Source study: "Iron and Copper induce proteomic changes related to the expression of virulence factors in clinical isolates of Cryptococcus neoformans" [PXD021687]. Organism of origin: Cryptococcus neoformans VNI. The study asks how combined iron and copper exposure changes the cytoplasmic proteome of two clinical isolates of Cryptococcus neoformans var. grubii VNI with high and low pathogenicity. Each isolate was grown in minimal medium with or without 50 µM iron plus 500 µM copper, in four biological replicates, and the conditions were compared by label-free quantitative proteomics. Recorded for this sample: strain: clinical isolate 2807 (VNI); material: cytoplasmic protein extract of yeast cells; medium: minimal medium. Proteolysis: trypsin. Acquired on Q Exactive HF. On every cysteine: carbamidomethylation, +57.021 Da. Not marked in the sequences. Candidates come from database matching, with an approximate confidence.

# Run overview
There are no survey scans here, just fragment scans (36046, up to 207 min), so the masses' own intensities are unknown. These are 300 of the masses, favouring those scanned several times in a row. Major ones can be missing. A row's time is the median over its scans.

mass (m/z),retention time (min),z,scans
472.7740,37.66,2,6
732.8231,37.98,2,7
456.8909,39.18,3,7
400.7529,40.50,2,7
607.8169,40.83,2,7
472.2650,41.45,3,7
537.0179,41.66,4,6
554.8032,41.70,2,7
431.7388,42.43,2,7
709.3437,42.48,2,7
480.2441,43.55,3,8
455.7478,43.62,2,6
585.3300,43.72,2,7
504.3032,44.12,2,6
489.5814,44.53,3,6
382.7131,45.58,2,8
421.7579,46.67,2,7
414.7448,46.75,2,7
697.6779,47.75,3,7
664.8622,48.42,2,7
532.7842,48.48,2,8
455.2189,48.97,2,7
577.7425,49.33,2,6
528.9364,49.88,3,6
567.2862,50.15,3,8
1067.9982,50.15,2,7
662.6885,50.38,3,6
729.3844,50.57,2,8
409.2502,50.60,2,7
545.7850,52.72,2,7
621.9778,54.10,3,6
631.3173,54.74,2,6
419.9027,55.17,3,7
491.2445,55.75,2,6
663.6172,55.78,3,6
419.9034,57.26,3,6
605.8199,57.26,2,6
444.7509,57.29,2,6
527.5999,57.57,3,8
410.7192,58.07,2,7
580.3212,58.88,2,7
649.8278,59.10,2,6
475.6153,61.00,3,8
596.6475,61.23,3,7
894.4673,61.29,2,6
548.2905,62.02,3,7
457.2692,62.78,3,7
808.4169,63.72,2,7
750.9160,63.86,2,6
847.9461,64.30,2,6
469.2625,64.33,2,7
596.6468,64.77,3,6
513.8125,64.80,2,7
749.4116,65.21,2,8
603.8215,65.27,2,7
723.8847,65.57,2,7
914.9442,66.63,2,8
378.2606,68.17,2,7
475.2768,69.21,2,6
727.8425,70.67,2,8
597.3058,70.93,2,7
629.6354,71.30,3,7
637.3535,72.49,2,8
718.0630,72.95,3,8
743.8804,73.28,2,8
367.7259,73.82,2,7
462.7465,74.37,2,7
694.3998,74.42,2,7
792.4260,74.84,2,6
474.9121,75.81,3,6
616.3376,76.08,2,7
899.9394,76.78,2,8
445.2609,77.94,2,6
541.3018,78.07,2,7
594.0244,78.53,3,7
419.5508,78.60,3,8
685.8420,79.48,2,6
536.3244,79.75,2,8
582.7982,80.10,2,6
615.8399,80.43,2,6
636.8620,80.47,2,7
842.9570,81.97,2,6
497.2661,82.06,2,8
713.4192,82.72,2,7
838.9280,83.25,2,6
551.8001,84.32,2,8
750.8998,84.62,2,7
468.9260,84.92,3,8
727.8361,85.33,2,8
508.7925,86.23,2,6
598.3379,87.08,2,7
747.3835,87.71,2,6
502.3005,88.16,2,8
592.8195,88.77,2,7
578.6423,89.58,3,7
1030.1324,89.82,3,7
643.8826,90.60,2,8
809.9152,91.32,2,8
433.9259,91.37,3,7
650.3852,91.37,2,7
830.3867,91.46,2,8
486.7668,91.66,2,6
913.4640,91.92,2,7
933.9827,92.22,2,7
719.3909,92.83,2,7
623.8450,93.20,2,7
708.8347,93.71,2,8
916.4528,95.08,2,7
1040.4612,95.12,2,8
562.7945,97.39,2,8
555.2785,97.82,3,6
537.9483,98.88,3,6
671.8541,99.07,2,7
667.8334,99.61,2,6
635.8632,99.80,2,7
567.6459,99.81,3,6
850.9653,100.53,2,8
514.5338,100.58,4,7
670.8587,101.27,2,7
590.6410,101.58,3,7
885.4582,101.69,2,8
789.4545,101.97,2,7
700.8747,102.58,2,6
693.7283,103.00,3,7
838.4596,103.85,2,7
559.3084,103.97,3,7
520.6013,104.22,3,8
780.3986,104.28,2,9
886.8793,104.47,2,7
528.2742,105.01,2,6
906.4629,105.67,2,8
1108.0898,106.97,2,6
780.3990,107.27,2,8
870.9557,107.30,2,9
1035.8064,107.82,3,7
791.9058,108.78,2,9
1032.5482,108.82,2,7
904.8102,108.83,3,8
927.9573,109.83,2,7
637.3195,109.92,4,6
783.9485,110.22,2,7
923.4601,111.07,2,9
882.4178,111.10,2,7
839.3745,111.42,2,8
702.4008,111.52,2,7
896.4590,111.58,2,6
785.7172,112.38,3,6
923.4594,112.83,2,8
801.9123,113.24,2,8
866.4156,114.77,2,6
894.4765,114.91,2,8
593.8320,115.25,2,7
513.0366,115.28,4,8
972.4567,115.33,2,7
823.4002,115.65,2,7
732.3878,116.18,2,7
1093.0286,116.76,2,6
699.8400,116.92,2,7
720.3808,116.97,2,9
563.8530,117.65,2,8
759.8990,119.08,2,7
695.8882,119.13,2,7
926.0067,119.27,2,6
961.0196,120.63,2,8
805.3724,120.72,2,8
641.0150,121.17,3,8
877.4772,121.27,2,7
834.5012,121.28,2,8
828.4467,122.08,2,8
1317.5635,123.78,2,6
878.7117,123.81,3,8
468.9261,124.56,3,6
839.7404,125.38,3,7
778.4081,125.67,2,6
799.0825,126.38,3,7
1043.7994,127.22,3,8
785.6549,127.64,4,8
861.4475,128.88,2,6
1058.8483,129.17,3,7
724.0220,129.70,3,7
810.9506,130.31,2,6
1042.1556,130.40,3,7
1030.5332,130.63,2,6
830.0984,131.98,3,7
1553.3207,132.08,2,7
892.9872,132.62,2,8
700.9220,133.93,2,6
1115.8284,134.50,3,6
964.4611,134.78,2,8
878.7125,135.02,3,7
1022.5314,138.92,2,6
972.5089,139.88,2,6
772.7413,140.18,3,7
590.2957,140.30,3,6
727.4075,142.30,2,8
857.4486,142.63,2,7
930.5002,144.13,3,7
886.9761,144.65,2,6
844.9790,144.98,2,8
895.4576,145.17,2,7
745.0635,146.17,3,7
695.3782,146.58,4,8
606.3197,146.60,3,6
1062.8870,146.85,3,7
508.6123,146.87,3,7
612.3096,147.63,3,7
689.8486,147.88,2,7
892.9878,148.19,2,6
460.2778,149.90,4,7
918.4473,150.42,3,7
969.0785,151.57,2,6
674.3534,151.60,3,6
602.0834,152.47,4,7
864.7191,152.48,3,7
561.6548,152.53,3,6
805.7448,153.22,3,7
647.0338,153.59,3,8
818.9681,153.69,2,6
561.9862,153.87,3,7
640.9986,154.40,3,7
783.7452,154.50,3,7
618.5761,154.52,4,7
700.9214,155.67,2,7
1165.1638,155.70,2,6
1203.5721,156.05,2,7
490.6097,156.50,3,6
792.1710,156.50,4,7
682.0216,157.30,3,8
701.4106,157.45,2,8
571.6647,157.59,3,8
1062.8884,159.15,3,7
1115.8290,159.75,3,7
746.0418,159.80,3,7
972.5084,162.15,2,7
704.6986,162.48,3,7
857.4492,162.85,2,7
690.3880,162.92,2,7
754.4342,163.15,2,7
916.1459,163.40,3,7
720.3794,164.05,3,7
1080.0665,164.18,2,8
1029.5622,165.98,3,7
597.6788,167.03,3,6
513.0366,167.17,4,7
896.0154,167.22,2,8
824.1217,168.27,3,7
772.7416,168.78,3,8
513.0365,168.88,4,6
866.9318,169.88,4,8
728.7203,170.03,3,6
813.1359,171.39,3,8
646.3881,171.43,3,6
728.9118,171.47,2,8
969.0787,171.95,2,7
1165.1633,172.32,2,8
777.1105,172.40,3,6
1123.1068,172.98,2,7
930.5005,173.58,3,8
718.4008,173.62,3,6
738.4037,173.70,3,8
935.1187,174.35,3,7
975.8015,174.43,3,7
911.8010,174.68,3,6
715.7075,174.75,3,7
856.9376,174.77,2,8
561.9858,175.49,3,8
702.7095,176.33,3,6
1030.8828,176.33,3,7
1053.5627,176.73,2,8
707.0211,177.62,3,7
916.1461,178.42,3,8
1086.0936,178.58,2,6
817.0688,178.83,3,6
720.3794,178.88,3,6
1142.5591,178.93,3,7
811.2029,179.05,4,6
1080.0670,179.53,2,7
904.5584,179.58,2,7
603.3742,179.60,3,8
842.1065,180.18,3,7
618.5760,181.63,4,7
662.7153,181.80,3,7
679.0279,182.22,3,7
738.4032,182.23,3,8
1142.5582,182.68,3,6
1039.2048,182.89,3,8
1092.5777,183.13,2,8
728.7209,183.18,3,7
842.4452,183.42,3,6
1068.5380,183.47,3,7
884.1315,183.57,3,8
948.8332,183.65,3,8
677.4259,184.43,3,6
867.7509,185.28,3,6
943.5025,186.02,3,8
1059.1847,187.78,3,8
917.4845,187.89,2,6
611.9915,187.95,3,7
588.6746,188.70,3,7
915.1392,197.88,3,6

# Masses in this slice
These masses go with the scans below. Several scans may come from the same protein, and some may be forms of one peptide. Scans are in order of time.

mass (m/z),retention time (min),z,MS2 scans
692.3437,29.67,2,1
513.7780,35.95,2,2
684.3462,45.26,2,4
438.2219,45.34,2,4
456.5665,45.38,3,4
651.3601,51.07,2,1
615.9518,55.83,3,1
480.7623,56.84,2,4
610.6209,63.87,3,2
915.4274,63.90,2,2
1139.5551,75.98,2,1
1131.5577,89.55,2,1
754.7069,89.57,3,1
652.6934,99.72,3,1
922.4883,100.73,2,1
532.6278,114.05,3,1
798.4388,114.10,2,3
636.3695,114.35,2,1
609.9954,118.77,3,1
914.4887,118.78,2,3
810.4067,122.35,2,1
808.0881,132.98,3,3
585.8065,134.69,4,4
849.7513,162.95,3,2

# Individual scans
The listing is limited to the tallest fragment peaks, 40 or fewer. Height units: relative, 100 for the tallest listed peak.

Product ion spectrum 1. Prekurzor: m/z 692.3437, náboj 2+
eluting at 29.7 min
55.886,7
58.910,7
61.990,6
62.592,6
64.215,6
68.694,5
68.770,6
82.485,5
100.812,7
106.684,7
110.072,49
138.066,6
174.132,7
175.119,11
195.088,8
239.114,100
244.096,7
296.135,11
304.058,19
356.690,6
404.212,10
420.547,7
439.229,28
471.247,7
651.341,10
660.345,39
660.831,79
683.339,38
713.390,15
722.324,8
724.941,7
Identified fragments:
* 110.072 = immonium H
* 175.119 = y1+
* 239.114 = b2+
* 296.135 = b3+
* 660.345 = prec-CH4SO++
* 683.339 = prec-H2O++
* 722.324 = y7+
Proposed peptide: HTGPGVLSM(+15.99)ANAGR
Match confidence: 0.90
Protein: Peptidyl-prolyl cis-trans isomerase (CNAG_03486, J9VTG3)

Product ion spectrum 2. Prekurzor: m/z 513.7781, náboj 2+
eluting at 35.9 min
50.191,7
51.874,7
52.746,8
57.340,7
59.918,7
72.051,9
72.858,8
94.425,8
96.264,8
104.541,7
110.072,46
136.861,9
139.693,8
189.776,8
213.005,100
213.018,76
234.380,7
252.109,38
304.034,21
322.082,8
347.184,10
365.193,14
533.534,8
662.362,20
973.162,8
Identified fragments:
* 110.072 = immonium H
* 252.109 = b2+
* 347.184 = b3-H2O+
* 365.193 = b3+
* 662.362 = y6+
Proposed peptide: HNIPTAAFR
Match confidence: 0.90
Protein: Bifunctional purine biosynthetic protein ADE5,7 (ADE57, J9VYP5)

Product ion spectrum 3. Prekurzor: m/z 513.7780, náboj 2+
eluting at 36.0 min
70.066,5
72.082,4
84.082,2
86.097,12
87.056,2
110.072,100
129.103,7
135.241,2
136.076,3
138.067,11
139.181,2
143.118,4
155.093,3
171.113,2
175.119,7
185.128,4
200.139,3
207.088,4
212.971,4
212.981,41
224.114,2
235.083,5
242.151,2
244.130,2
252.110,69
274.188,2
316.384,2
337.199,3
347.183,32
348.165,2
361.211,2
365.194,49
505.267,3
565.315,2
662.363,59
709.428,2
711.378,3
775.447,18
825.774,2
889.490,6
Same precursor as scan 2 and at about the same time. Recurring here: that scan's b2+, b3+ and y6+.
Identified fragments:
* 70.066 = immonium P
* 86.097 = immonium L/I
* 87.056 = immonium N
* 110.072 = immonium H
* 175.119 = y1+
* 224.114 = a2+
* 235.083 = b2-NH3+
* 244.130 = int TAA
* 252.110 = b2+
* 337.199 = a3+
* 347.183 = b3-H2O+
* 348.165 = b3-NH3+
* 365.194 = b3+
* 505.267 = prec-NH3++
* 565.315 = y5+
* 662.363 = y6+
* 775.447 = y7+
* 889.490 = y8+
Proposed peptide: HNIPTAAFR
Match confidence: 0.99
Protein: Bifunctional purine biosynthetic protein ADE5,7 (ADE57, J9VYP5)

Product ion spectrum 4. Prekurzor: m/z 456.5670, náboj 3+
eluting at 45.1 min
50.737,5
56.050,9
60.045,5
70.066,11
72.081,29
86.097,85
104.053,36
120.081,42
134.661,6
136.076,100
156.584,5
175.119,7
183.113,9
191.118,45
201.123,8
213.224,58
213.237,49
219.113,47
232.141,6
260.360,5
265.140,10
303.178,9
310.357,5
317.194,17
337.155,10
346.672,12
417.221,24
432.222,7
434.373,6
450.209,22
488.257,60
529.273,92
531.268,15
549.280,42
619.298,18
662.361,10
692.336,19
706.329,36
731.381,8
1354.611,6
Identified fragments:
* 60.045 = immonium S
* 70.066 = immonium P
* 72.081 = immonium V
* 86.097 = immonium L/I
* 104.053 = immonium M
* 175.119 = y1+
* 183.113 = int LS-H2O
* 201.123 = int LS
* 232.141 = y2+
* 303.178 = y3+
* 417.221 = y4+
* 450.209 = b5+
* 488.257 = y5+
* 531.268 = b6-H2O+
* 549.280 = b6+
* 619.298 = y6+
* 662.361 = b7+
* 706.329 = y7+
* 731.381 = b8-H2O+
Proposed peptide: HTGPGVLSMANAGR
Match confidence: 0.99
Protein: Peptidyl-prolyl cis-trans isomerase (CNAG_03486, J9VTG3)

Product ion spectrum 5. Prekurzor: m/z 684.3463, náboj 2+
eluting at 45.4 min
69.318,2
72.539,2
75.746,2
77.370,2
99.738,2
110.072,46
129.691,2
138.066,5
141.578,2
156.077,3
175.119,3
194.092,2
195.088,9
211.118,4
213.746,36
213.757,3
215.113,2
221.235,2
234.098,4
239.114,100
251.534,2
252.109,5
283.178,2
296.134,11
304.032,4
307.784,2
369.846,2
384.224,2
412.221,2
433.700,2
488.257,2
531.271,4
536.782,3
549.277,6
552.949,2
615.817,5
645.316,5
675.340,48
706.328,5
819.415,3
Same neutral mass as scan 4, in a different charge state and at about the same time. Shared peaks include scan 4's b6+, y1+, y5+ and y7+.
Identified fragments:
* 110.072 = immonium H
* 175.119 = y1+
* 211.118 = a2+
* 215.113 = y2-NH3+
* 239.114 = b2+
* 296.134 = b3+
* 488.257 = y5+
* 531.271 = b6-H2O+
* 536.782 = y11++
* 549.277 = b6+
* 615.817 = y13++
* 675.340 = prec-H2O++
* 706.328 = y7+
* 819.415 = y8+
Proposed peptide: HTGPGVLSMANAGR
Match confidence: 0.99
Protein: Peptidyl-prolyl cis-trans isomerase (CNAG_03486, J9VTG3)

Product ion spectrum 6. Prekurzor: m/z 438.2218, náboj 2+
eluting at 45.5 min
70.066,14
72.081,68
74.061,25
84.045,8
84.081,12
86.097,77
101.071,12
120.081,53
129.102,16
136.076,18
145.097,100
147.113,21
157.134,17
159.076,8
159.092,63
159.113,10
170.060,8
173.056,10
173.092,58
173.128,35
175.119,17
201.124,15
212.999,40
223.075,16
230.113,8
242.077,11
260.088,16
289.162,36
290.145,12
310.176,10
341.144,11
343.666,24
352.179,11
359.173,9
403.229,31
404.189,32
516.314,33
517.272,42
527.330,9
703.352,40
Identified fragments:
* 74.061 = a1+
* 86.097 = immonium L/I
* 145.097 = a2+
* 159.092 = immonium W
* 173.092 = b2+
* 175.119 = y1+
* 289.162 = y2+
* 343.666 = y5-NH3++
* 352.179 = y5++
* 359.173 = b3+
* 404.189 = y3+
* 517.272 = y4+
* 703.352 = y5+
Proposed peptide: TAWLDNR
Match confidence: 0.99
Protein: Peptidyl-prolyl cis-trans isomerase (CNAG_03486, J9VTG3)

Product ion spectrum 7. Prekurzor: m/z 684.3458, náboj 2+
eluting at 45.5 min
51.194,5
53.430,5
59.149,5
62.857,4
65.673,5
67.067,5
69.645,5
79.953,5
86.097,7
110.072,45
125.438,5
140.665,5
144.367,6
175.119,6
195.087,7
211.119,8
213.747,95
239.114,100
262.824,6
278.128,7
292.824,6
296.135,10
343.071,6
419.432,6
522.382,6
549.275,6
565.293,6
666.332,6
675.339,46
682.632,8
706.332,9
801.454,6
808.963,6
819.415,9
The same precursor as scan 5 and at about the same time. The peaks in common include scan 5's b2+, b3+, b6+, y1+, y7+ and y8+.
Identified fragments:
* 86.097 = immonium L/I
* 110.072 = immonium H
* 175.119 = y1+
* 211.119 = a2+
* 239.114 = b2+
* 278.128 = b3-H2O+
* 296.135 = b3+
* 549.275 = b6+
* 565.293 = y12++
* 675.339 = prec-H2O++
* 706.332 = y7+
* 819.415 = y8+
Proposed peptide: HTGPGVLSMANAGR
Match confidence: 0.90
Protein: Peptidyl-prolyl cis-trans isomerase (CNAG_03486, J9VTG3)

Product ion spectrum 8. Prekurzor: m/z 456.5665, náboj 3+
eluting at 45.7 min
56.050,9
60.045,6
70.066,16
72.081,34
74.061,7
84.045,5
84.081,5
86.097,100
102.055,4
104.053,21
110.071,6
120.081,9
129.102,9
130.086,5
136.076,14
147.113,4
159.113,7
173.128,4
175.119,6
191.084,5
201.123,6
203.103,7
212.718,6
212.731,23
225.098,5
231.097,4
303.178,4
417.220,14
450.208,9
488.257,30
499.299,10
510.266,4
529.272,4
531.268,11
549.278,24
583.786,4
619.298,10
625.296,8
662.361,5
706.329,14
Same neutral mass as scan 5, in a different charge state and at about the same time. Shared peaks include scan 5's b6+, y1+, y5+ and y7+.
Identified fragments:
* 60.045 = immonium S
* 70.066 = immonium P
* 72.081 = immonium V
* 74.061 = immonium T
* 86.097 = immonium L/I
* 104.053 = immonium M
* 110.071 = immonium H
* 173.128 = int LS-CO
* 175.119 = y1+
* 201.123 = int LS
* 303.178 = y3+
* 417.220 = y4+
* 450.208 = b5+
* 488.257 = y5+
* 531.268 = b6-H2O+
* 549.278 = b6+
* 619.298 = y6+
* 662.361 = b7+
* 706.329 = y7+
Proposed peptide: HTGPGVLSMANAGR
Match confidence: 0.99
Protein: Peptidyl-prolyl cis-trans isomerase (CNAG_03486, J9VTG3)

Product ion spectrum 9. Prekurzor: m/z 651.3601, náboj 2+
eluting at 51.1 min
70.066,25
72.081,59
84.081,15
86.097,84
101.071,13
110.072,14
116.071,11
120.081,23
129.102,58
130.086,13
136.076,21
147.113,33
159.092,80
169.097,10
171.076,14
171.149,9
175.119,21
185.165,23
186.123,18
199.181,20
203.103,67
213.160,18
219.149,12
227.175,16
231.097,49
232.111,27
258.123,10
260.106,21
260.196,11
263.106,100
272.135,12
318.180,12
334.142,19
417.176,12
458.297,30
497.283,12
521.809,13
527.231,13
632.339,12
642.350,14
Identified fragments:
* 70.066 = immonium P
* 72.081 = immonium V
* 84.081 = immonium K-NH3
* 86.097 = immonium L/I
* 129.102 = y1-H2O+
* 130.086 = y1-NH3+
* 147.113 = y1+
* 232.111 = a2+
* 260.106 = b2+
* 260.196 = y2+
* 458.297 = y4+
* 521.809 = y9++
* 642.350 = prec-H2O++
Proposed peptide: CVKDVLEPTIK
Match confidence: 0.90
Protein: Bifunctional purine biosynthetic protein ADE5,7 (ADE57, J9VYP5)

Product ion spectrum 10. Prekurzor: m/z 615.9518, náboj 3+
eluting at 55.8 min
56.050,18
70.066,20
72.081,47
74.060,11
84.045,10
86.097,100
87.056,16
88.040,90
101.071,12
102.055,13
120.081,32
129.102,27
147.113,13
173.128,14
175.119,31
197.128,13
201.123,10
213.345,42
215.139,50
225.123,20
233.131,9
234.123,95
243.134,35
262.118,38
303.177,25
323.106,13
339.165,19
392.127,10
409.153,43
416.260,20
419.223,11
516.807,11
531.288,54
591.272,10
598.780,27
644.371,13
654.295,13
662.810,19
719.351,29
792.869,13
Identified fragments:
* 74.060 = y1++
* 84.045 = immonium Q-NH3
* 86.097 = immonium L/I
* 87.056 = a1+
* 88.040 = immonium D
* 101.071 = immonium Q
* 120.081 = immonium F
* 129.102 = y1-H2O+
* 147.113 = y1+
* 234.123 = a2+
* 262.118 = b2+
* 392.127 = b3-NH3+
* 409.153 = b3+
* 419.223 = y5+
* 591.272 = y7+
* 598.780 = y13++
* 654.295 = y14-NH3++
* 662.810 = y14++
* 719.351 = y15++
* 792.869 = y16++
Proposed peptide: NFM(+15.99)IQGGDFTKGDGTGGK
Match confidence: 0.90
Protein: Peptidyl-prolyl cis-trans isomerase (CNAG_03486, J9VTG3)

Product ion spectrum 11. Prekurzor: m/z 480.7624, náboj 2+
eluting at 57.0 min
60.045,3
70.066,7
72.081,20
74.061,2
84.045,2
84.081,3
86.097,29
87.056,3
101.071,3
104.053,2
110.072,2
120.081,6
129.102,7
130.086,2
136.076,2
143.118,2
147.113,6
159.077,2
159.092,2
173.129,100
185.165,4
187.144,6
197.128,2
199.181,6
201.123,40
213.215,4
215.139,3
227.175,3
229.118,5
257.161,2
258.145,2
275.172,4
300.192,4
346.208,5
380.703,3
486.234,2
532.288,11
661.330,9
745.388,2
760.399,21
Identified fragments:
* 60.045 = a1+
* 72.081 = immonium V
* 84.045 = immonium E-H2O
* 84.081 = immonium K-NH3
* 86.097 = immonium L/I
* 101.071 = immonium Q
* 129.102 = y1-H2O+
* 130.086 = y1-NH3+
* 147.113 = y1+
* 159.092 = immonium W
* 173.129 = a2+
* 201.123 = b2+
* 229.118 = int VE
* 257.161 = y2-H2O+
* 258.145 = y2-NH3+
* 275.172 = y2+
* 300.192 = b3+
* 346.208 = y3+
* 380.703 = y6++
* 486.234 = int VEWA
* 532.288 = y4+
* 661.330 = y5+
* 760.399 = y6+
Proposed peptide: SIVEWAQK
Match confidence: 0.99
Protein: Bifunctional purine biosynthetic protein ADE5,7 (ADE57, J9VYP5)

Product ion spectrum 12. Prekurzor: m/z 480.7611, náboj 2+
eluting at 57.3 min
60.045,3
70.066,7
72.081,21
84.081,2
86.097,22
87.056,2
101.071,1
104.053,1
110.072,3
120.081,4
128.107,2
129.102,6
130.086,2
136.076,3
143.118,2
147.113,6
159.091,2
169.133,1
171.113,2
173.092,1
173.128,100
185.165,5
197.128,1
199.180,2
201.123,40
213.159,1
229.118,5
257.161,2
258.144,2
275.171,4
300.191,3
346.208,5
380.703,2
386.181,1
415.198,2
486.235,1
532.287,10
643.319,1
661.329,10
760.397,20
Same precursor as scan 11 and at about the same time. Recurring here: scan 11's b3+, y1+, y2+, y3+, y4+, y5+, y6+ and y6++.
Identified fragments:
* 60.045 = a1+
* 72.081 = immonium V
* 84.081 = immonium K-NH3
* 86.097 = immonium L/I
* 101.071 = immonium Q
* 129.102 = y1-H2O+
* 130.086 = y1-NH3+
* 147.113 = y1+
* 159.091 = immonium W
* 173.128 = a2+
* 185.165 = int IV-CO
* 201.123 = b2+
* 213.159 = int IV
* 229.118 = int VE
* 257.161 = y2-H2O+
* 258.144 = y2-NH3+
* 275.171 = y2+
* 300.191 = b3+
* 346.208 = y3+
* 380.703 = y6++
* 386.181 = int WAQ
* 415.198 = int VEW
* 486.235 = int VEWA
* 532.287 = y4+
* 643.319 = y5-H2O+
* 661.329 = y5+
* 760.397 = y6+
Proposed peptide: SIVEWAQK
Match confidence: 0.99
Protein: Bifunctional purine biosynthetic protein ADE5,7 (ADE57, J9VYP5)

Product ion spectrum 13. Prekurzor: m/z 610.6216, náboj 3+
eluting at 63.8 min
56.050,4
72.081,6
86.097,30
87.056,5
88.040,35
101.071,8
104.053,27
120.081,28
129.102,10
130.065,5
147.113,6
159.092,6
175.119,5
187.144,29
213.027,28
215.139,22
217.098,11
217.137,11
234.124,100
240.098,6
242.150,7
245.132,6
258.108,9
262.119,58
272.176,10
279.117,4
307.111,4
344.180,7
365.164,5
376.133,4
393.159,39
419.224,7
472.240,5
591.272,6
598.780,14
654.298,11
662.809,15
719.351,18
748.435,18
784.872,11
Compared with scan 10, this peptide measures about 15.99 Da lighter. Shared peaks include scan 10's b2+, y1+, y5+, y7+, y13++, y14++ and y15++. Shifted by that mass, divided by the ion's charge: scan 10's b3+ to 393.159, y16++ to 784.872.
Identified fragments:
* 86.097 = immonium L/I
* 87.056 = a1+
* 88.040 = immonium D
* 101.071 = immonium Q
* 104.053 = immonium M
* 120.081 = immonium F
* 129.102 = y1-H2O+
* 147.113 = y1+
* 217.137 = int MI-CO
* 234.124 = a2+
* 242.150 = int IQ
* 245.132 = int MI
* 262.119 = b2+
* 279.117 = int FM
* 365.164 = a3+
* 376.133 = b3-NH3+
* 393.159 = b3+
* 419.224 = y5+
* 591.272 = y7+
* 598.780 = y13++
* 654.298 = y14-NH3++
* 662.809 = y14++
* 719.351 = y15++
* 784.872 = y16++
Proposed peptide: NFMIQGGDFTKGDGTGGK
Match confidence: 0.90
Protein: Peptidyl-prolyl cis-trans isomerase (CNAG_03486, J9VTG3)

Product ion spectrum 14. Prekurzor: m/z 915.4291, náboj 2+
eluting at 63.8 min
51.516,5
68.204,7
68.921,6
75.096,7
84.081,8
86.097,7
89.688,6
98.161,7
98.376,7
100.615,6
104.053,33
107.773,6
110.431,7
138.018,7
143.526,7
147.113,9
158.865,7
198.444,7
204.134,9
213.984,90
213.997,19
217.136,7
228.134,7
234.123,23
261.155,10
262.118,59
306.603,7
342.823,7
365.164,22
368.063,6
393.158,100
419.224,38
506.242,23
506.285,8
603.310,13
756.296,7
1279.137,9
Same neutral mass as scan 13, at another charge and at about the same time. Recurring here: that scan's b2+, b3+, y1+ and y5+.
Identified fragments:
* 84.081 = immonium K-NH3
* 86.097 = immonium L/I
* 104.053 = immonium M
* 147.113 = y1+
* 204.134 = y2+
* 234.123 = a2+
* 261.155 = y3+
* 262.118 = b2+
* 365.164 = a3+
* 393.158 = b3+
* 419.224 = y5+
* 506.242 = b4+
Proposed peptide: NFMIQGGDFTKGDGTGGK
Match confidence: 0.90
Protein: Peptidyl-prolyl cis-trans isomerase (CNAG_03486, J9VTG3)

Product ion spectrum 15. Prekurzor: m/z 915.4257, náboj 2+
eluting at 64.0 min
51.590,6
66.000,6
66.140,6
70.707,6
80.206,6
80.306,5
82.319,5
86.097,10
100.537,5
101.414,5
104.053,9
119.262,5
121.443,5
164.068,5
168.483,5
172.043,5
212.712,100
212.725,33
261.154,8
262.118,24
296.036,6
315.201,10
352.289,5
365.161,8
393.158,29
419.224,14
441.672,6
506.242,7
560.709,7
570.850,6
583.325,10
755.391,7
Same neutral mass as scan 13, in a different charge state and at about the same time. Recurring here: that scan's b2+, b3+ and y5+.
Identified fragments:
* 86.097 = immonium L/I
* 104.053 = immonium M
* 261.154 = y3+
* 262.118 = b2+
* 365.161 = a3+
* 393.158 = b3+
* 419.224 = y5+
* 506.242 = b4+
Proposed peptide: NFMIQGGDFTKGDGTGGK
Match confidence: 0.90
Protein: Peptidyl-prolyl cis-trans isomerase (CNAG_03486, J9VTG3)

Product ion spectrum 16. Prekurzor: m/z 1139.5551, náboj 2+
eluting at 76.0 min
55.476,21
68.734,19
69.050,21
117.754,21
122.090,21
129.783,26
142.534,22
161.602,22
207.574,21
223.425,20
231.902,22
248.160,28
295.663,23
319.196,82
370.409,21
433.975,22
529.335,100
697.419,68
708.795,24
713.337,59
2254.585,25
Identified fragments:
* 248.160 = y2+
* 319.196 = y3+
* 529.335 = y5+
* 697.419 = y7+
Proposed peptide: IGEGDTGLNTGGM(+15.99)GAYAPAPIATK
Match confidence: 0.60
Protein: Bifunctional purine biosynthetic protein ADE5,7 (ADE57, J9VYP5), if the peptide is right

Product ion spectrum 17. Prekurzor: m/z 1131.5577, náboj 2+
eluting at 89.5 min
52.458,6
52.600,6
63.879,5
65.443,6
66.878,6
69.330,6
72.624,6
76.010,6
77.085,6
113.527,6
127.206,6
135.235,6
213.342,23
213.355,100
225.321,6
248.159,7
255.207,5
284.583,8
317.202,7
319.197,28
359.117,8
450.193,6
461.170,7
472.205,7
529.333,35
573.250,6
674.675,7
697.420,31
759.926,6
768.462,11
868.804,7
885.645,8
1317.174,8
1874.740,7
Identified fragments:
* 248.159 = y2+
* 319.197 = y3+
* 359.117 = int GEGD
* 472.205 = b5+
* 529.333 = y5+
* 573.250 = b6+
* 697.420 = y7+
* 768.462 = y8+
Proposed peptide: IGEGDTGLNTGGMGAYAPAPIATK
Match confidence: 0.90
Protein: Bifunctional purine biosynthetic protein ADE5,7 (ADE57, J9VYP5)

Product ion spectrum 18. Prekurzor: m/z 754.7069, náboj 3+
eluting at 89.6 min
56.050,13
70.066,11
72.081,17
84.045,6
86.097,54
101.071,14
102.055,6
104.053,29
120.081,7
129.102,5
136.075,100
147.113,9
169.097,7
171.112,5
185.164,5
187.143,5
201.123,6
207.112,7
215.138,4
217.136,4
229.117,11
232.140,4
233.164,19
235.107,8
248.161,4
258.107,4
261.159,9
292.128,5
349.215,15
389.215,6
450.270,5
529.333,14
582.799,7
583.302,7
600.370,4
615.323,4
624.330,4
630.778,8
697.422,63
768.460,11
Same neutral mass as scan 17, at another charge and at about the same time. The peaks in common include scan 17's y2+, y5+, y7+ and y8+.
Identified fragments:
* 70.066 = immonium P
* 84.045 = immonium E-H2O
* 86.097 = immonium L/I
* 102.055 = immonium E
* 104.053 = immonium M
* 129.102 = y1-H2O+
* 136.075 = immonium Y
* 147.113 = y1+
* 169.097 = int AP
* 171.112 = b2+
* 207.112 = int AY-CO
* 235.107 = int AY
* 248.161 = y2+
* 292.128 = int GAY
* 349.215 = y7++
* 450.270 = int PAPIA
* 529.333 = y5+
* 600.370 = y6+
* 615.323 = y13-H2O++
* 624.330 = y13++
* 697.422 = y7+
* 768.460 = y8+
Proposed peptide: IGEGDTGLNTGGMGAYAPAPIATK
Match confidence: 0.90
Protein: Bifunctional purine biosynthetic protein ADE5,7 (ADE57, J9VYP5)

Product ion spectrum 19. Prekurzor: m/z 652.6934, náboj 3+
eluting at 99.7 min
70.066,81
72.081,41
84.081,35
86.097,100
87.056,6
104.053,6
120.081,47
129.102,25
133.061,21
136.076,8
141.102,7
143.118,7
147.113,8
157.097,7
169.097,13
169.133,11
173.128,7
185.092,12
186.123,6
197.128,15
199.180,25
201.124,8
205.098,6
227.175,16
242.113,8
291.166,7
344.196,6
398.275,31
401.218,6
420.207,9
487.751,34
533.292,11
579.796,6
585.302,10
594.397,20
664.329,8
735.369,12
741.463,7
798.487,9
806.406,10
Identified fragments:
* 70.066 = immonium P
* 72.081 = immonium V
* 84.081 = immonium K-NH3
* 86.097 = immonium L/I
* 104.053 = immonium M
* 120.081 = immonium F
* 129.102 = y1-H2O+
* 141.102 = int PA-CO
* 147.113 = y1+
* 157.097 = int VG
* 169.097 = int PA
* 169.133 = int PV-CO
* 185.092 = int PS
* 197.128 = int PV
* 205.098 = int FG
* 242.113 = int GPS
* 291.166 = y3+
* 344.196 = int PVF
* 398.275 = b4+
* 401.218 = int PVFG
* 420.207 = y4+
* 487.751 = y10++
* 533.292 = y5+
* 579.796 = y12++
* 585.302 = int PVFGPS
* 594.397 = b6+
* 664.329 = y6+
* 735.369 = y7+
* 741.463 = b7+
* 798.487 = b8+
* 806.406 = y8+
Proposed peptide: KVGIPVFGPSPAAAMLEGSK
Match confidence: 0.99
Protein: Bifunctional purine biosynthetic protein ADE5,7 (ADE57, J9VYP5)

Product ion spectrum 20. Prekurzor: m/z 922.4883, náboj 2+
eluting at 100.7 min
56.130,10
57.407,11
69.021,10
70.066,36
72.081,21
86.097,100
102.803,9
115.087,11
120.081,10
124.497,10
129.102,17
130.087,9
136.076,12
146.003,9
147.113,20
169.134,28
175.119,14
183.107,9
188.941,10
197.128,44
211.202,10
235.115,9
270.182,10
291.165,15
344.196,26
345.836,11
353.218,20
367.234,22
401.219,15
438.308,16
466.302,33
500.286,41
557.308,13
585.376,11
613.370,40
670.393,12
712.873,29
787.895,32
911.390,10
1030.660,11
Identified fragments:
* 70.066 = immonium P
* 72.081 = immonium V
* 86.097 = immonium L/I
* 120.081 = immonium F
* 129.102 = a2+
* 130.087 = y1-NH3+
* 147.113 = y1+
* 169.134 = int PV-CO
* 197.128 = int PV
* 270.182 = b3+
* 291.165 = y3+
* 344.196 = int PVF
* 367.234 = b4+
* 401.219 = int PVFG
* 438.308 = a5+
* 466.302 = b5+
* 585.376 = a6+
* 613.370 = b6+
* 670.393 = b7+
* 787.895 = y16++
Proposed peptide: VGIPVFGPSPAAAM(+15.99)LEGSK
Match confidence: 0.90
Protein: Bifunctional purine biosynthetic protein ADE5,7 (ADE57, J9VYP5)

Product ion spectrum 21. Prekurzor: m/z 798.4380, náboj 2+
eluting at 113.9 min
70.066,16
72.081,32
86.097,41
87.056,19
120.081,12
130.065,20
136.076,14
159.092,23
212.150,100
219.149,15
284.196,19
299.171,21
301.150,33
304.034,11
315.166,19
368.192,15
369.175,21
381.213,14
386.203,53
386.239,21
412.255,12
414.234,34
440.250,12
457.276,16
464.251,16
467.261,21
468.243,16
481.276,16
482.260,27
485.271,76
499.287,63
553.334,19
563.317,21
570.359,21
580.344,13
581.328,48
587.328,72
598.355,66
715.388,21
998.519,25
Identified fragments:
* 70.066 = immonium P
* 72.081 = immonium V
* 86.097 = immonium L/I
* 87.056 = immonium N
* 120.081 = immonium F
* 159.092 = immonium W
* 299.171 = int NLA
* 301.150 = b3+
* 315.166 = int SNL
* 386.203 = int SNLA
* 386.239 = a4+
* 412.255 = int NLAL
* 414.234 = b4+
* 457.276 = a5+
* 467.261 = b5-H2O+
* 468.243 = b5-NH3+
* 485.271 = b5+
* 570.359 = a6+
* 580.344 = b6-H2O+
* 581.328 = b6-NH3+
* 587.328 = y5+
* 598.355 = b6+
* 715.388 = y7+
* 998.519 = y9+
Proposed peptide: VSNLALPWGAPPAFR
Match confidence: 0.90
Protein: Bifunctional purine biosynthetic protein ADE5,7 (ADE57, J9VYP5)

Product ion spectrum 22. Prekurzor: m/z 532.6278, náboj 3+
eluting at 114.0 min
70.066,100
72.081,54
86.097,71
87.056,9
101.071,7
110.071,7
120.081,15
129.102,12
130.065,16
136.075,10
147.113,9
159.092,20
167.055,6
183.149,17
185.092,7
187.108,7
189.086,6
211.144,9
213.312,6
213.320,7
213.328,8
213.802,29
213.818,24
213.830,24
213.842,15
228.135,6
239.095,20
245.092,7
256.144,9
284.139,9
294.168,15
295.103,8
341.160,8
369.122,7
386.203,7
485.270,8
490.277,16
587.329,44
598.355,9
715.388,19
Same neutral mass as scan 21, in a different charge state and at about the same time. The peaks in common include scan 21's b5+, b6+, y5+ and y7+.
Identified fragments:
* 70.066 = immonium P
* 72.081 = immonium V
* 86.097 = immonium L/I
* 87.056 = immonium N
* 120.081 = immonium F
* 159.092 = immonium W
* 183.149 = int LP-CO
* 187.108 = b2+
* 211.144 = int LP
* 228.135 = int NL
* 256.144 = int PW-CO
* 284.139 = int PW
* 294.168 = y5++
* 341.160 = int PWG
* 386.203 = int SNLA
* 485.270 = b5+
* 490.277 = y4+
* 587.329 = y5+
* 598.355 = b6+
* 715.388 = y7+
Proposed peptide: VSNLALPWGAPPAFR
Match confidence: 0.90
Protein: Bifunctional purine biosynthetic protein ADE5,7 (ADE57, J9VYP5)

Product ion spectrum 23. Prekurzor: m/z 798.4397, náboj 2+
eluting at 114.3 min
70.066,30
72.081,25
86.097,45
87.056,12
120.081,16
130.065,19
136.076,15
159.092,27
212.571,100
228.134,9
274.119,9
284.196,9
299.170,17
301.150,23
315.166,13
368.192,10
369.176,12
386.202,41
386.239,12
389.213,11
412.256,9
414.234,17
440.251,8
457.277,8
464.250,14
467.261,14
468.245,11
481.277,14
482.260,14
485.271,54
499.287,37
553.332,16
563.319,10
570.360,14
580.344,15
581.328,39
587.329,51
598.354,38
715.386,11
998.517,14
The same neutral mass as scan 22, in a different charge state and at about the same time. The peaks in common include scan 22's b5+, b6+, y5+ and y7+.
Identified fragments:
* 70.066 = immonium P
* 72.081 = immonium V
* 86.097 = immonium L/I
* 87.056 = immonium N
* 120.081 = immonium F
* 159.092 = immonium W
* 228.134 = int NL
* 299.170 = int NLA
* 301.150 = b3+
* 315.166 = int SNL
* 386.202 = int SNLA
* 386.239 = a4+
* 412.256 = int NLAL
* 414.234 = b4+
* 457.277 = a5+
* 467.261 = b5-H2O+
* 468.245 = b5-NH3+
* 485.271 = b5+
* 570.360 = a6+
* 580.344 = b6-H2O+
* 581.328 = b6-NH3+
* 587.329 = y5+
* 598.354 = b6+
* 715.386 = y7+
* 998.517 = y9+
Proposed peptide: VSNLALPWGAPPAFR
Match confidence: 0.90
Protein: Bifunctional purine biosynthetic protein ADE5,7 (ADE57, J9VYP5)

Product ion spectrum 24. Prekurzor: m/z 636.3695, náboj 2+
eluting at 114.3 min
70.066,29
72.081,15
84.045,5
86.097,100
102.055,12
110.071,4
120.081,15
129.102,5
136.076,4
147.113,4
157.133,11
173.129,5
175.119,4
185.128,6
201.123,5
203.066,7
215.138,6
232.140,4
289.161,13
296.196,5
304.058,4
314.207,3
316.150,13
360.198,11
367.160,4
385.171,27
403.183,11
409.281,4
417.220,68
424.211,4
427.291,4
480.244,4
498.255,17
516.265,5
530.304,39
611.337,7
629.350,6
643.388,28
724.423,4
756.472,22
Identified fragments:
* 86.097 = immonium L/I
* 173.129 = int LS-CO
* 175.119 = y1+
* 201.123 = int LS
* 203.066 = b2+
* 232.140 = y2+
* 289.161 = y3+
* 296.196 = int LSI-H2O
* 314.207 = int LSI
* 316.150 = b3+
* 360.198 = y4+
* 385.171 = b4-H2O+
* 403.183 = b4+
* 417.220 = y5+
* 427.291 = int LSIL
* 498.255 = b5-H2O+
* 516.265 = b5+
* 530.304 = y6+
* 611.337 = b6-H2O+
* 629.350 = b6+
* 643.388 = y7+
* 724.423 = b7-H2O+
* 756.472 = y8+
Proposed peptide: SDLSILLLGAGGR
Match confidence: 0.99
Protein: Bifunctional purine biosynthetic protein ADE5,7 (ADE57, J9VYP5)

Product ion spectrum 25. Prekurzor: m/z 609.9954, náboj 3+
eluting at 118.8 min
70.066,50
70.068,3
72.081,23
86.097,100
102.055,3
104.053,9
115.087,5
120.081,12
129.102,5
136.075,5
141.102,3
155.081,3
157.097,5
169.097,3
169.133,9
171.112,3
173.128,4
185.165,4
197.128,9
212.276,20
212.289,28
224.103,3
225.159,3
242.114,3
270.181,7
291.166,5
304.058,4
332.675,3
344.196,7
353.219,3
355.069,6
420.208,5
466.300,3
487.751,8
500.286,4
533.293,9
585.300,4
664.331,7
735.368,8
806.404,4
Compared with scan 20, this peptide measures about 16.00 Da lighter. The peaks in common include that scan's b3+, b5+ and y3+.
Identified fragments:
* 70.066 = immonium P
* 72.081 = immonium V
* 86.097 = immonium L/I
* 102.055 = immonium E
* 104.053 = immonium M
* 120.081 = immonium F
* 129.102 = a2+
* 141.102 = int PA-CO
* 155.081 = int GP
* 157.097 = b2+
* 169.097 = int PA
* 169.133 = int PV-CO
* 171.112 = int GI
* 197.128 = int PV
* 224.103 = int GPS-H2O
* 242.114 = int GPS
* 270.181 = b3+
* 291.166 = y3+
* 344.196 = int PVF
* 420.208 = y4+
* 466.300 = b5+
* 487.751 = y10++
* 533.293 = y5+
* 585.300 = int PVFGPS
* 664.331 = y6+
* 735.368 = y7+
* 806.404 = y8+
Proposed peptide: VGIPVFGPSPAAAMLEGSK
Match confidence: 0.99
Protein: Bifunctional purine biosynthetic protein ADE5,7 (ADE57, J9VYP5)

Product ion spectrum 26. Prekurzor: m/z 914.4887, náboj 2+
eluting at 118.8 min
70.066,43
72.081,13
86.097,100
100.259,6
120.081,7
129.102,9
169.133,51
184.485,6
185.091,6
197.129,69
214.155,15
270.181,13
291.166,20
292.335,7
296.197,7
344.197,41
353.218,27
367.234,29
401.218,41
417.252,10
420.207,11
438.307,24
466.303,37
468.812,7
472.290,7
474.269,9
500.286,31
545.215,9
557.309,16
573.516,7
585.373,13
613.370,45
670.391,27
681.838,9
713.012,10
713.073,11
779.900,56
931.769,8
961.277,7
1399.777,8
Same neutral mass as scan 25, at another charge and at about the same time. The peaks in common include that scan's b3+, b5+, y3+ and y4+.
Identified fragments:
* 70.066 = immonium P
* 72.081 = immonium V
* 86.097 = immonium L/I
* 120.081 = immonium F
* 129.102 = a2+
* 169.133 = int PV-CO
* 185.091 = int PS
* 197.129 = int PV
* 270.181 = b3+
* 291.166 = y3+
* 344.197 = int PVF
* 367.234 = b4+
* 401.218 = int PVFG
* 420.207 = y4+
* 438.307 = a5+
* 466.303 = b5+
* 585.373 = a6+
* 613.370 = b6+
* 670.391 = b7+
* 681.838 = y14++
* 779.900 = y16++
Proposed peptide: VGIPVFGPSPAAAMLEGSK
Match confidence: 0.90
Protein: Bifunctional purine biosynthetic protein ADE5,7 (ADE57, J9VYP5)

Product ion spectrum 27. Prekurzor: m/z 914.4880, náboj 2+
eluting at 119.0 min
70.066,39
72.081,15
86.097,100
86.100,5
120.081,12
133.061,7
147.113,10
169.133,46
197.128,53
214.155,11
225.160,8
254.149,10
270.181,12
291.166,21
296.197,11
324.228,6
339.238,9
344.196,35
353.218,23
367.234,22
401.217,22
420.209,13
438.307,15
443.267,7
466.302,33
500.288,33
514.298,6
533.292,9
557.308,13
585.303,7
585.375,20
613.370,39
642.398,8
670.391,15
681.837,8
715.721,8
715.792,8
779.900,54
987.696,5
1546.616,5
Same precursor as scan 26 and at about the same time. The peaks in common include scan 26's b4+, b5+, b6+, b7+, y3+, y4+, y14++ and y16++.
Identified fragments:
* 70.066 = immonium P
* 72.081 = immonium V
* 86.097 = immonium L/I
* 120.081 = immonium F
* 147.113 = y1+
* 169.133 = int PV-CO
* 197.128 = int PV
* 270.181 = b3+
* 291.166 = y3+
* 339.238 = a4+
* 344.196 = int PVF
* 367.234 = b4+
* 401.217 = int PVFG
* 420.209 = y4+
* 438.307 = a5+
* 466.302 = b5+
* 533.292 = y5+
* 585.303 = int PVFGPS
* 585.375 = a6+
* 613.370 = b6+
* 642.398 = a7+
* 670.391 = b7+
* 681.837 = y14++
* 779.900 = y16++
Proposed peptide: VGIPVFGPSPAAAMLEGSK
Match confidence: 0.99
Protein: Bifunctional purine biosynthetic protein ADE5,7 (ADE57, J9VYP5)

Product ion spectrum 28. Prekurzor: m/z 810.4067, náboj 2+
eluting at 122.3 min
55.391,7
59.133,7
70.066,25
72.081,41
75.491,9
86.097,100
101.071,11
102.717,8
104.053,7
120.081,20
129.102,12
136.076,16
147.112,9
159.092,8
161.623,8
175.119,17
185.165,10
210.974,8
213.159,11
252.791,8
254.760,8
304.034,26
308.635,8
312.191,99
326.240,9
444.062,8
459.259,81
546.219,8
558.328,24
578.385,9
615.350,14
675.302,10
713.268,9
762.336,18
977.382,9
Identified fragments: no assignments
Proposed peptide: unassigned

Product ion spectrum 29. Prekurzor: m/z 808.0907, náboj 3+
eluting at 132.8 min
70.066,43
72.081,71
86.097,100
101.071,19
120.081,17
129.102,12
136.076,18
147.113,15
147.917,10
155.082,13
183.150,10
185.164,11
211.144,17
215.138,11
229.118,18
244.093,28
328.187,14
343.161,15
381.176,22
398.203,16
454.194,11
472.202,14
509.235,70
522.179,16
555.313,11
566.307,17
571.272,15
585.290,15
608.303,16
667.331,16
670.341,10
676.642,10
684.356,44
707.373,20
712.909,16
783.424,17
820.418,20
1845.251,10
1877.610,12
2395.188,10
Identified fragments:
* 70.066 = immonium P
* 72.081 = immonium V
* 86.097 = immonium L/I
* 101.071 = immonium Q
* 120.081 = immonium F
* 129.102 = y1-H2O+
* 147.113 = y1+
* 155.082 = int PG
* 183.150 = int PL-CO
* 211.144 = int PL
* 229.118 = int ID
* 244.093 = b2+
* 328.187 = int DLV
* 343.161 = int NID
* 381.176 = int PGPE
* 454.194 = b4-H2O+
* 472.202 = b4+
* 509.235 = int PGPEQ
* 566.307 = y11++
* 585.290 = b5+
* 667.331 = b6-NH3+
* 684.356 = b6+
* 707.373 = y7+
* 783.424 = b7+
* 820.418 = y16++
Proposed peptide: ENIDLVVPGPEQPLVDGVEGAFK
Match confidence: 0.85
Protein: Bifunctional purine biosynthetic protein ADE5,7 (ADE57, J9VYP5)

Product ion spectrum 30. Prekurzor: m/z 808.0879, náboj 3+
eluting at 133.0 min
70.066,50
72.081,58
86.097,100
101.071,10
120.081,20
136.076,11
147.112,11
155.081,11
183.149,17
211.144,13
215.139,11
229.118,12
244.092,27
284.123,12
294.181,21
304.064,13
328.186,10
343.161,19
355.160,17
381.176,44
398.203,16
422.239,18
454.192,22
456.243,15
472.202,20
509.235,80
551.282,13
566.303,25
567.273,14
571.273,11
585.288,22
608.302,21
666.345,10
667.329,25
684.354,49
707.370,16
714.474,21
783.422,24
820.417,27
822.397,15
Same precursor as scan 29 and at about the same time. Recurring here: that scan's b4+, b5+, b6+, b7+, y1+, y7+, y11++ and y16++.
Identified fragments:
* 70.066 = immonium P
* 72.081 = immonium V
* 86.097 = immonium L/I
* 101.071 = immonium Q
* 120.081 = immonium F
* 147.112 = y1+
* 155.081 = int PG
* 183.149 = int PL-CO
* 211.144 = int PL
* 229.118 = int ID
* 244.092 = b2+
* 284.123 = int GPE
* 294.181 = y2+
* 328.186 = int DLV
* 343.161 = int NID
* 355.160 = int PEQ
* 381.176 = int PGPE
* 422.239 = y4+
* 454.192 = b4-H2O+
* 456.243 = int NIDL
* 472.202 = b4+
* 509.235 = int PGPEQ
* 551.282 = y5+
* 566.303 = y11++
* 567.273 = b5-H2O+
* 585.288 = b5+
* 666.345 = b6-H2O+
* 667.329 = b6-NH3+
* 684.354 = b6+
* 707.370 = y7+
* 783.422 = b7+
* 820.417 = y16++
* 822.397 = y8+
Proposed peptide: ENIDLVVPGPEQPLVDGVEGAFK
Match confidence: 0.99
Protein: Bifunctional purine biosynthetic protein ADE5,7 (ADE57, J9VYP5)

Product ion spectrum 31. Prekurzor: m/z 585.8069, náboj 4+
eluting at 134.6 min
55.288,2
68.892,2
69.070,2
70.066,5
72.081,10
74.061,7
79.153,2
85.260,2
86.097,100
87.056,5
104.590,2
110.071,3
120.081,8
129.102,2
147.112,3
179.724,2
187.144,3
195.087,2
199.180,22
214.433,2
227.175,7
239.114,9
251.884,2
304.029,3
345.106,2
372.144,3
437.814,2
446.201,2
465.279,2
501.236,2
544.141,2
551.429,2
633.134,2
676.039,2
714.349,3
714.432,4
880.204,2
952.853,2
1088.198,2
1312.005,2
Identified fragments: no assignments
Proposed peptide: none found

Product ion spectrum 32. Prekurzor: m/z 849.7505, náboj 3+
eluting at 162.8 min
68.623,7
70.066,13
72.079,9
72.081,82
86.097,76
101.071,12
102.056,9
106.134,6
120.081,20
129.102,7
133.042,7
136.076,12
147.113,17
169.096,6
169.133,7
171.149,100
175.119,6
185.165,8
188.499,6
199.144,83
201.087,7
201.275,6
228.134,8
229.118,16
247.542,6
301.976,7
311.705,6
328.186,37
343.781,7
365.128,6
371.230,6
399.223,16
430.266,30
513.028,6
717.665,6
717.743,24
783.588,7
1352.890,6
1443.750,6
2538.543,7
Identified fragments: no assignments
Proposed peptide: no confident match

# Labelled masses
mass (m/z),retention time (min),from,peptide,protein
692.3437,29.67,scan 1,HTGPGVLSM(+15.99)ANAGR,Peptidyl-prolyl cis-trans isomerase (J9VTG3)
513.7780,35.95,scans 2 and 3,HNIPTAAFR,ADE57
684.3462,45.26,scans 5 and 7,HTGPGVLSMANAGR,Peptidyl-prolyl cis-trans isomerase (J9VTG3)
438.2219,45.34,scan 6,TAWLDNR,Peptidyl-prolyl cis-trans isomerase (J9VTG3)
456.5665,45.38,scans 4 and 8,HTGPGVLSMANAGR,Peptidyl-prolyl cis-trans isomerase (J9VTG3)
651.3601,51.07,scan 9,CVKDVLEPTIK,ADE57
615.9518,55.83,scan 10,NFM(+15.99)IQGGDFTKGDGTGGK,Peptidyl-prolyl cis-trans isomerase (J9VTG3)
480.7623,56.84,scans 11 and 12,SIVEWAQK,ADE57
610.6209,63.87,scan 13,NFMIQGGDFTKGDGTGGK,Peptidyl-prolyl cis-trans isomerase (J9VTG3)
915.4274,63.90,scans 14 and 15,NFMIQGGDFTKGDGTGGK,Peptidyl-prolyl cis-trans isomerase (J9VTG3)
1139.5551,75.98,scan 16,IGEGDTGLNTGGM(+15.99)GAYAPAPIATK (uncertain),"ADE57, if the peptide is right"
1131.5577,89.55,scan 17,IGEGDTGLNTGGMGAYAPAPIATK,ADE57
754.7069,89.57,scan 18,IGEGDTGLNTGGMGAYAPAPIATK,ADE57
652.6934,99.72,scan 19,KVGIPVFGPSPAAAMLEGSK,ADE57
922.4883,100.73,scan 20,VGIPVFGPSPAAAM(+15.99)LEGSK,ADE57
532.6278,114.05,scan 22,VSNLALPWGAPPAFR,ADE57
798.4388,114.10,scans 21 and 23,VSNLALPWGAPPAFR,ADE57
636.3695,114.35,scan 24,SDLSILLLGAGGR,ADE57
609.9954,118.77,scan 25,VGIPVFGPSPAAAMLEGSK,ADE57
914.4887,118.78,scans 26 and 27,VGIPVFGPSPAAAMLEGSK,ADE57
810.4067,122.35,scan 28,unknown,-
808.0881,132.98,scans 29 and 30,ENIDLVVPGPEQPLVDGVEGAFK,ADE57
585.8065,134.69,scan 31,unknown,-
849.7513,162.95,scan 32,unknown,-

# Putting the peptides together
- Scans 1, 4, 5, 6, 7, 8, 10, 13, 14 and 15: 3 peptides of Peptidyl-prolyl cis-trans isomerase (CNAG_03486, J9VTG3). These scans cover residues 106-123, 139-152 and 166-172 of its 231 residues.
- Scans 2, 3, 9, 11, 12, 17, 18, 19, 20, 21, 22, 23, 24, 25, 26, 27, 29 and 30: 9 peptides of Bifunctional purine biosynthetic protein ADE5,7 (ADE57, J9VYP5). These scans cover residues 12-24, 57-122, 132-140, 240-263 and 269-279 of its 802 residues. Scan 16 may belong here too.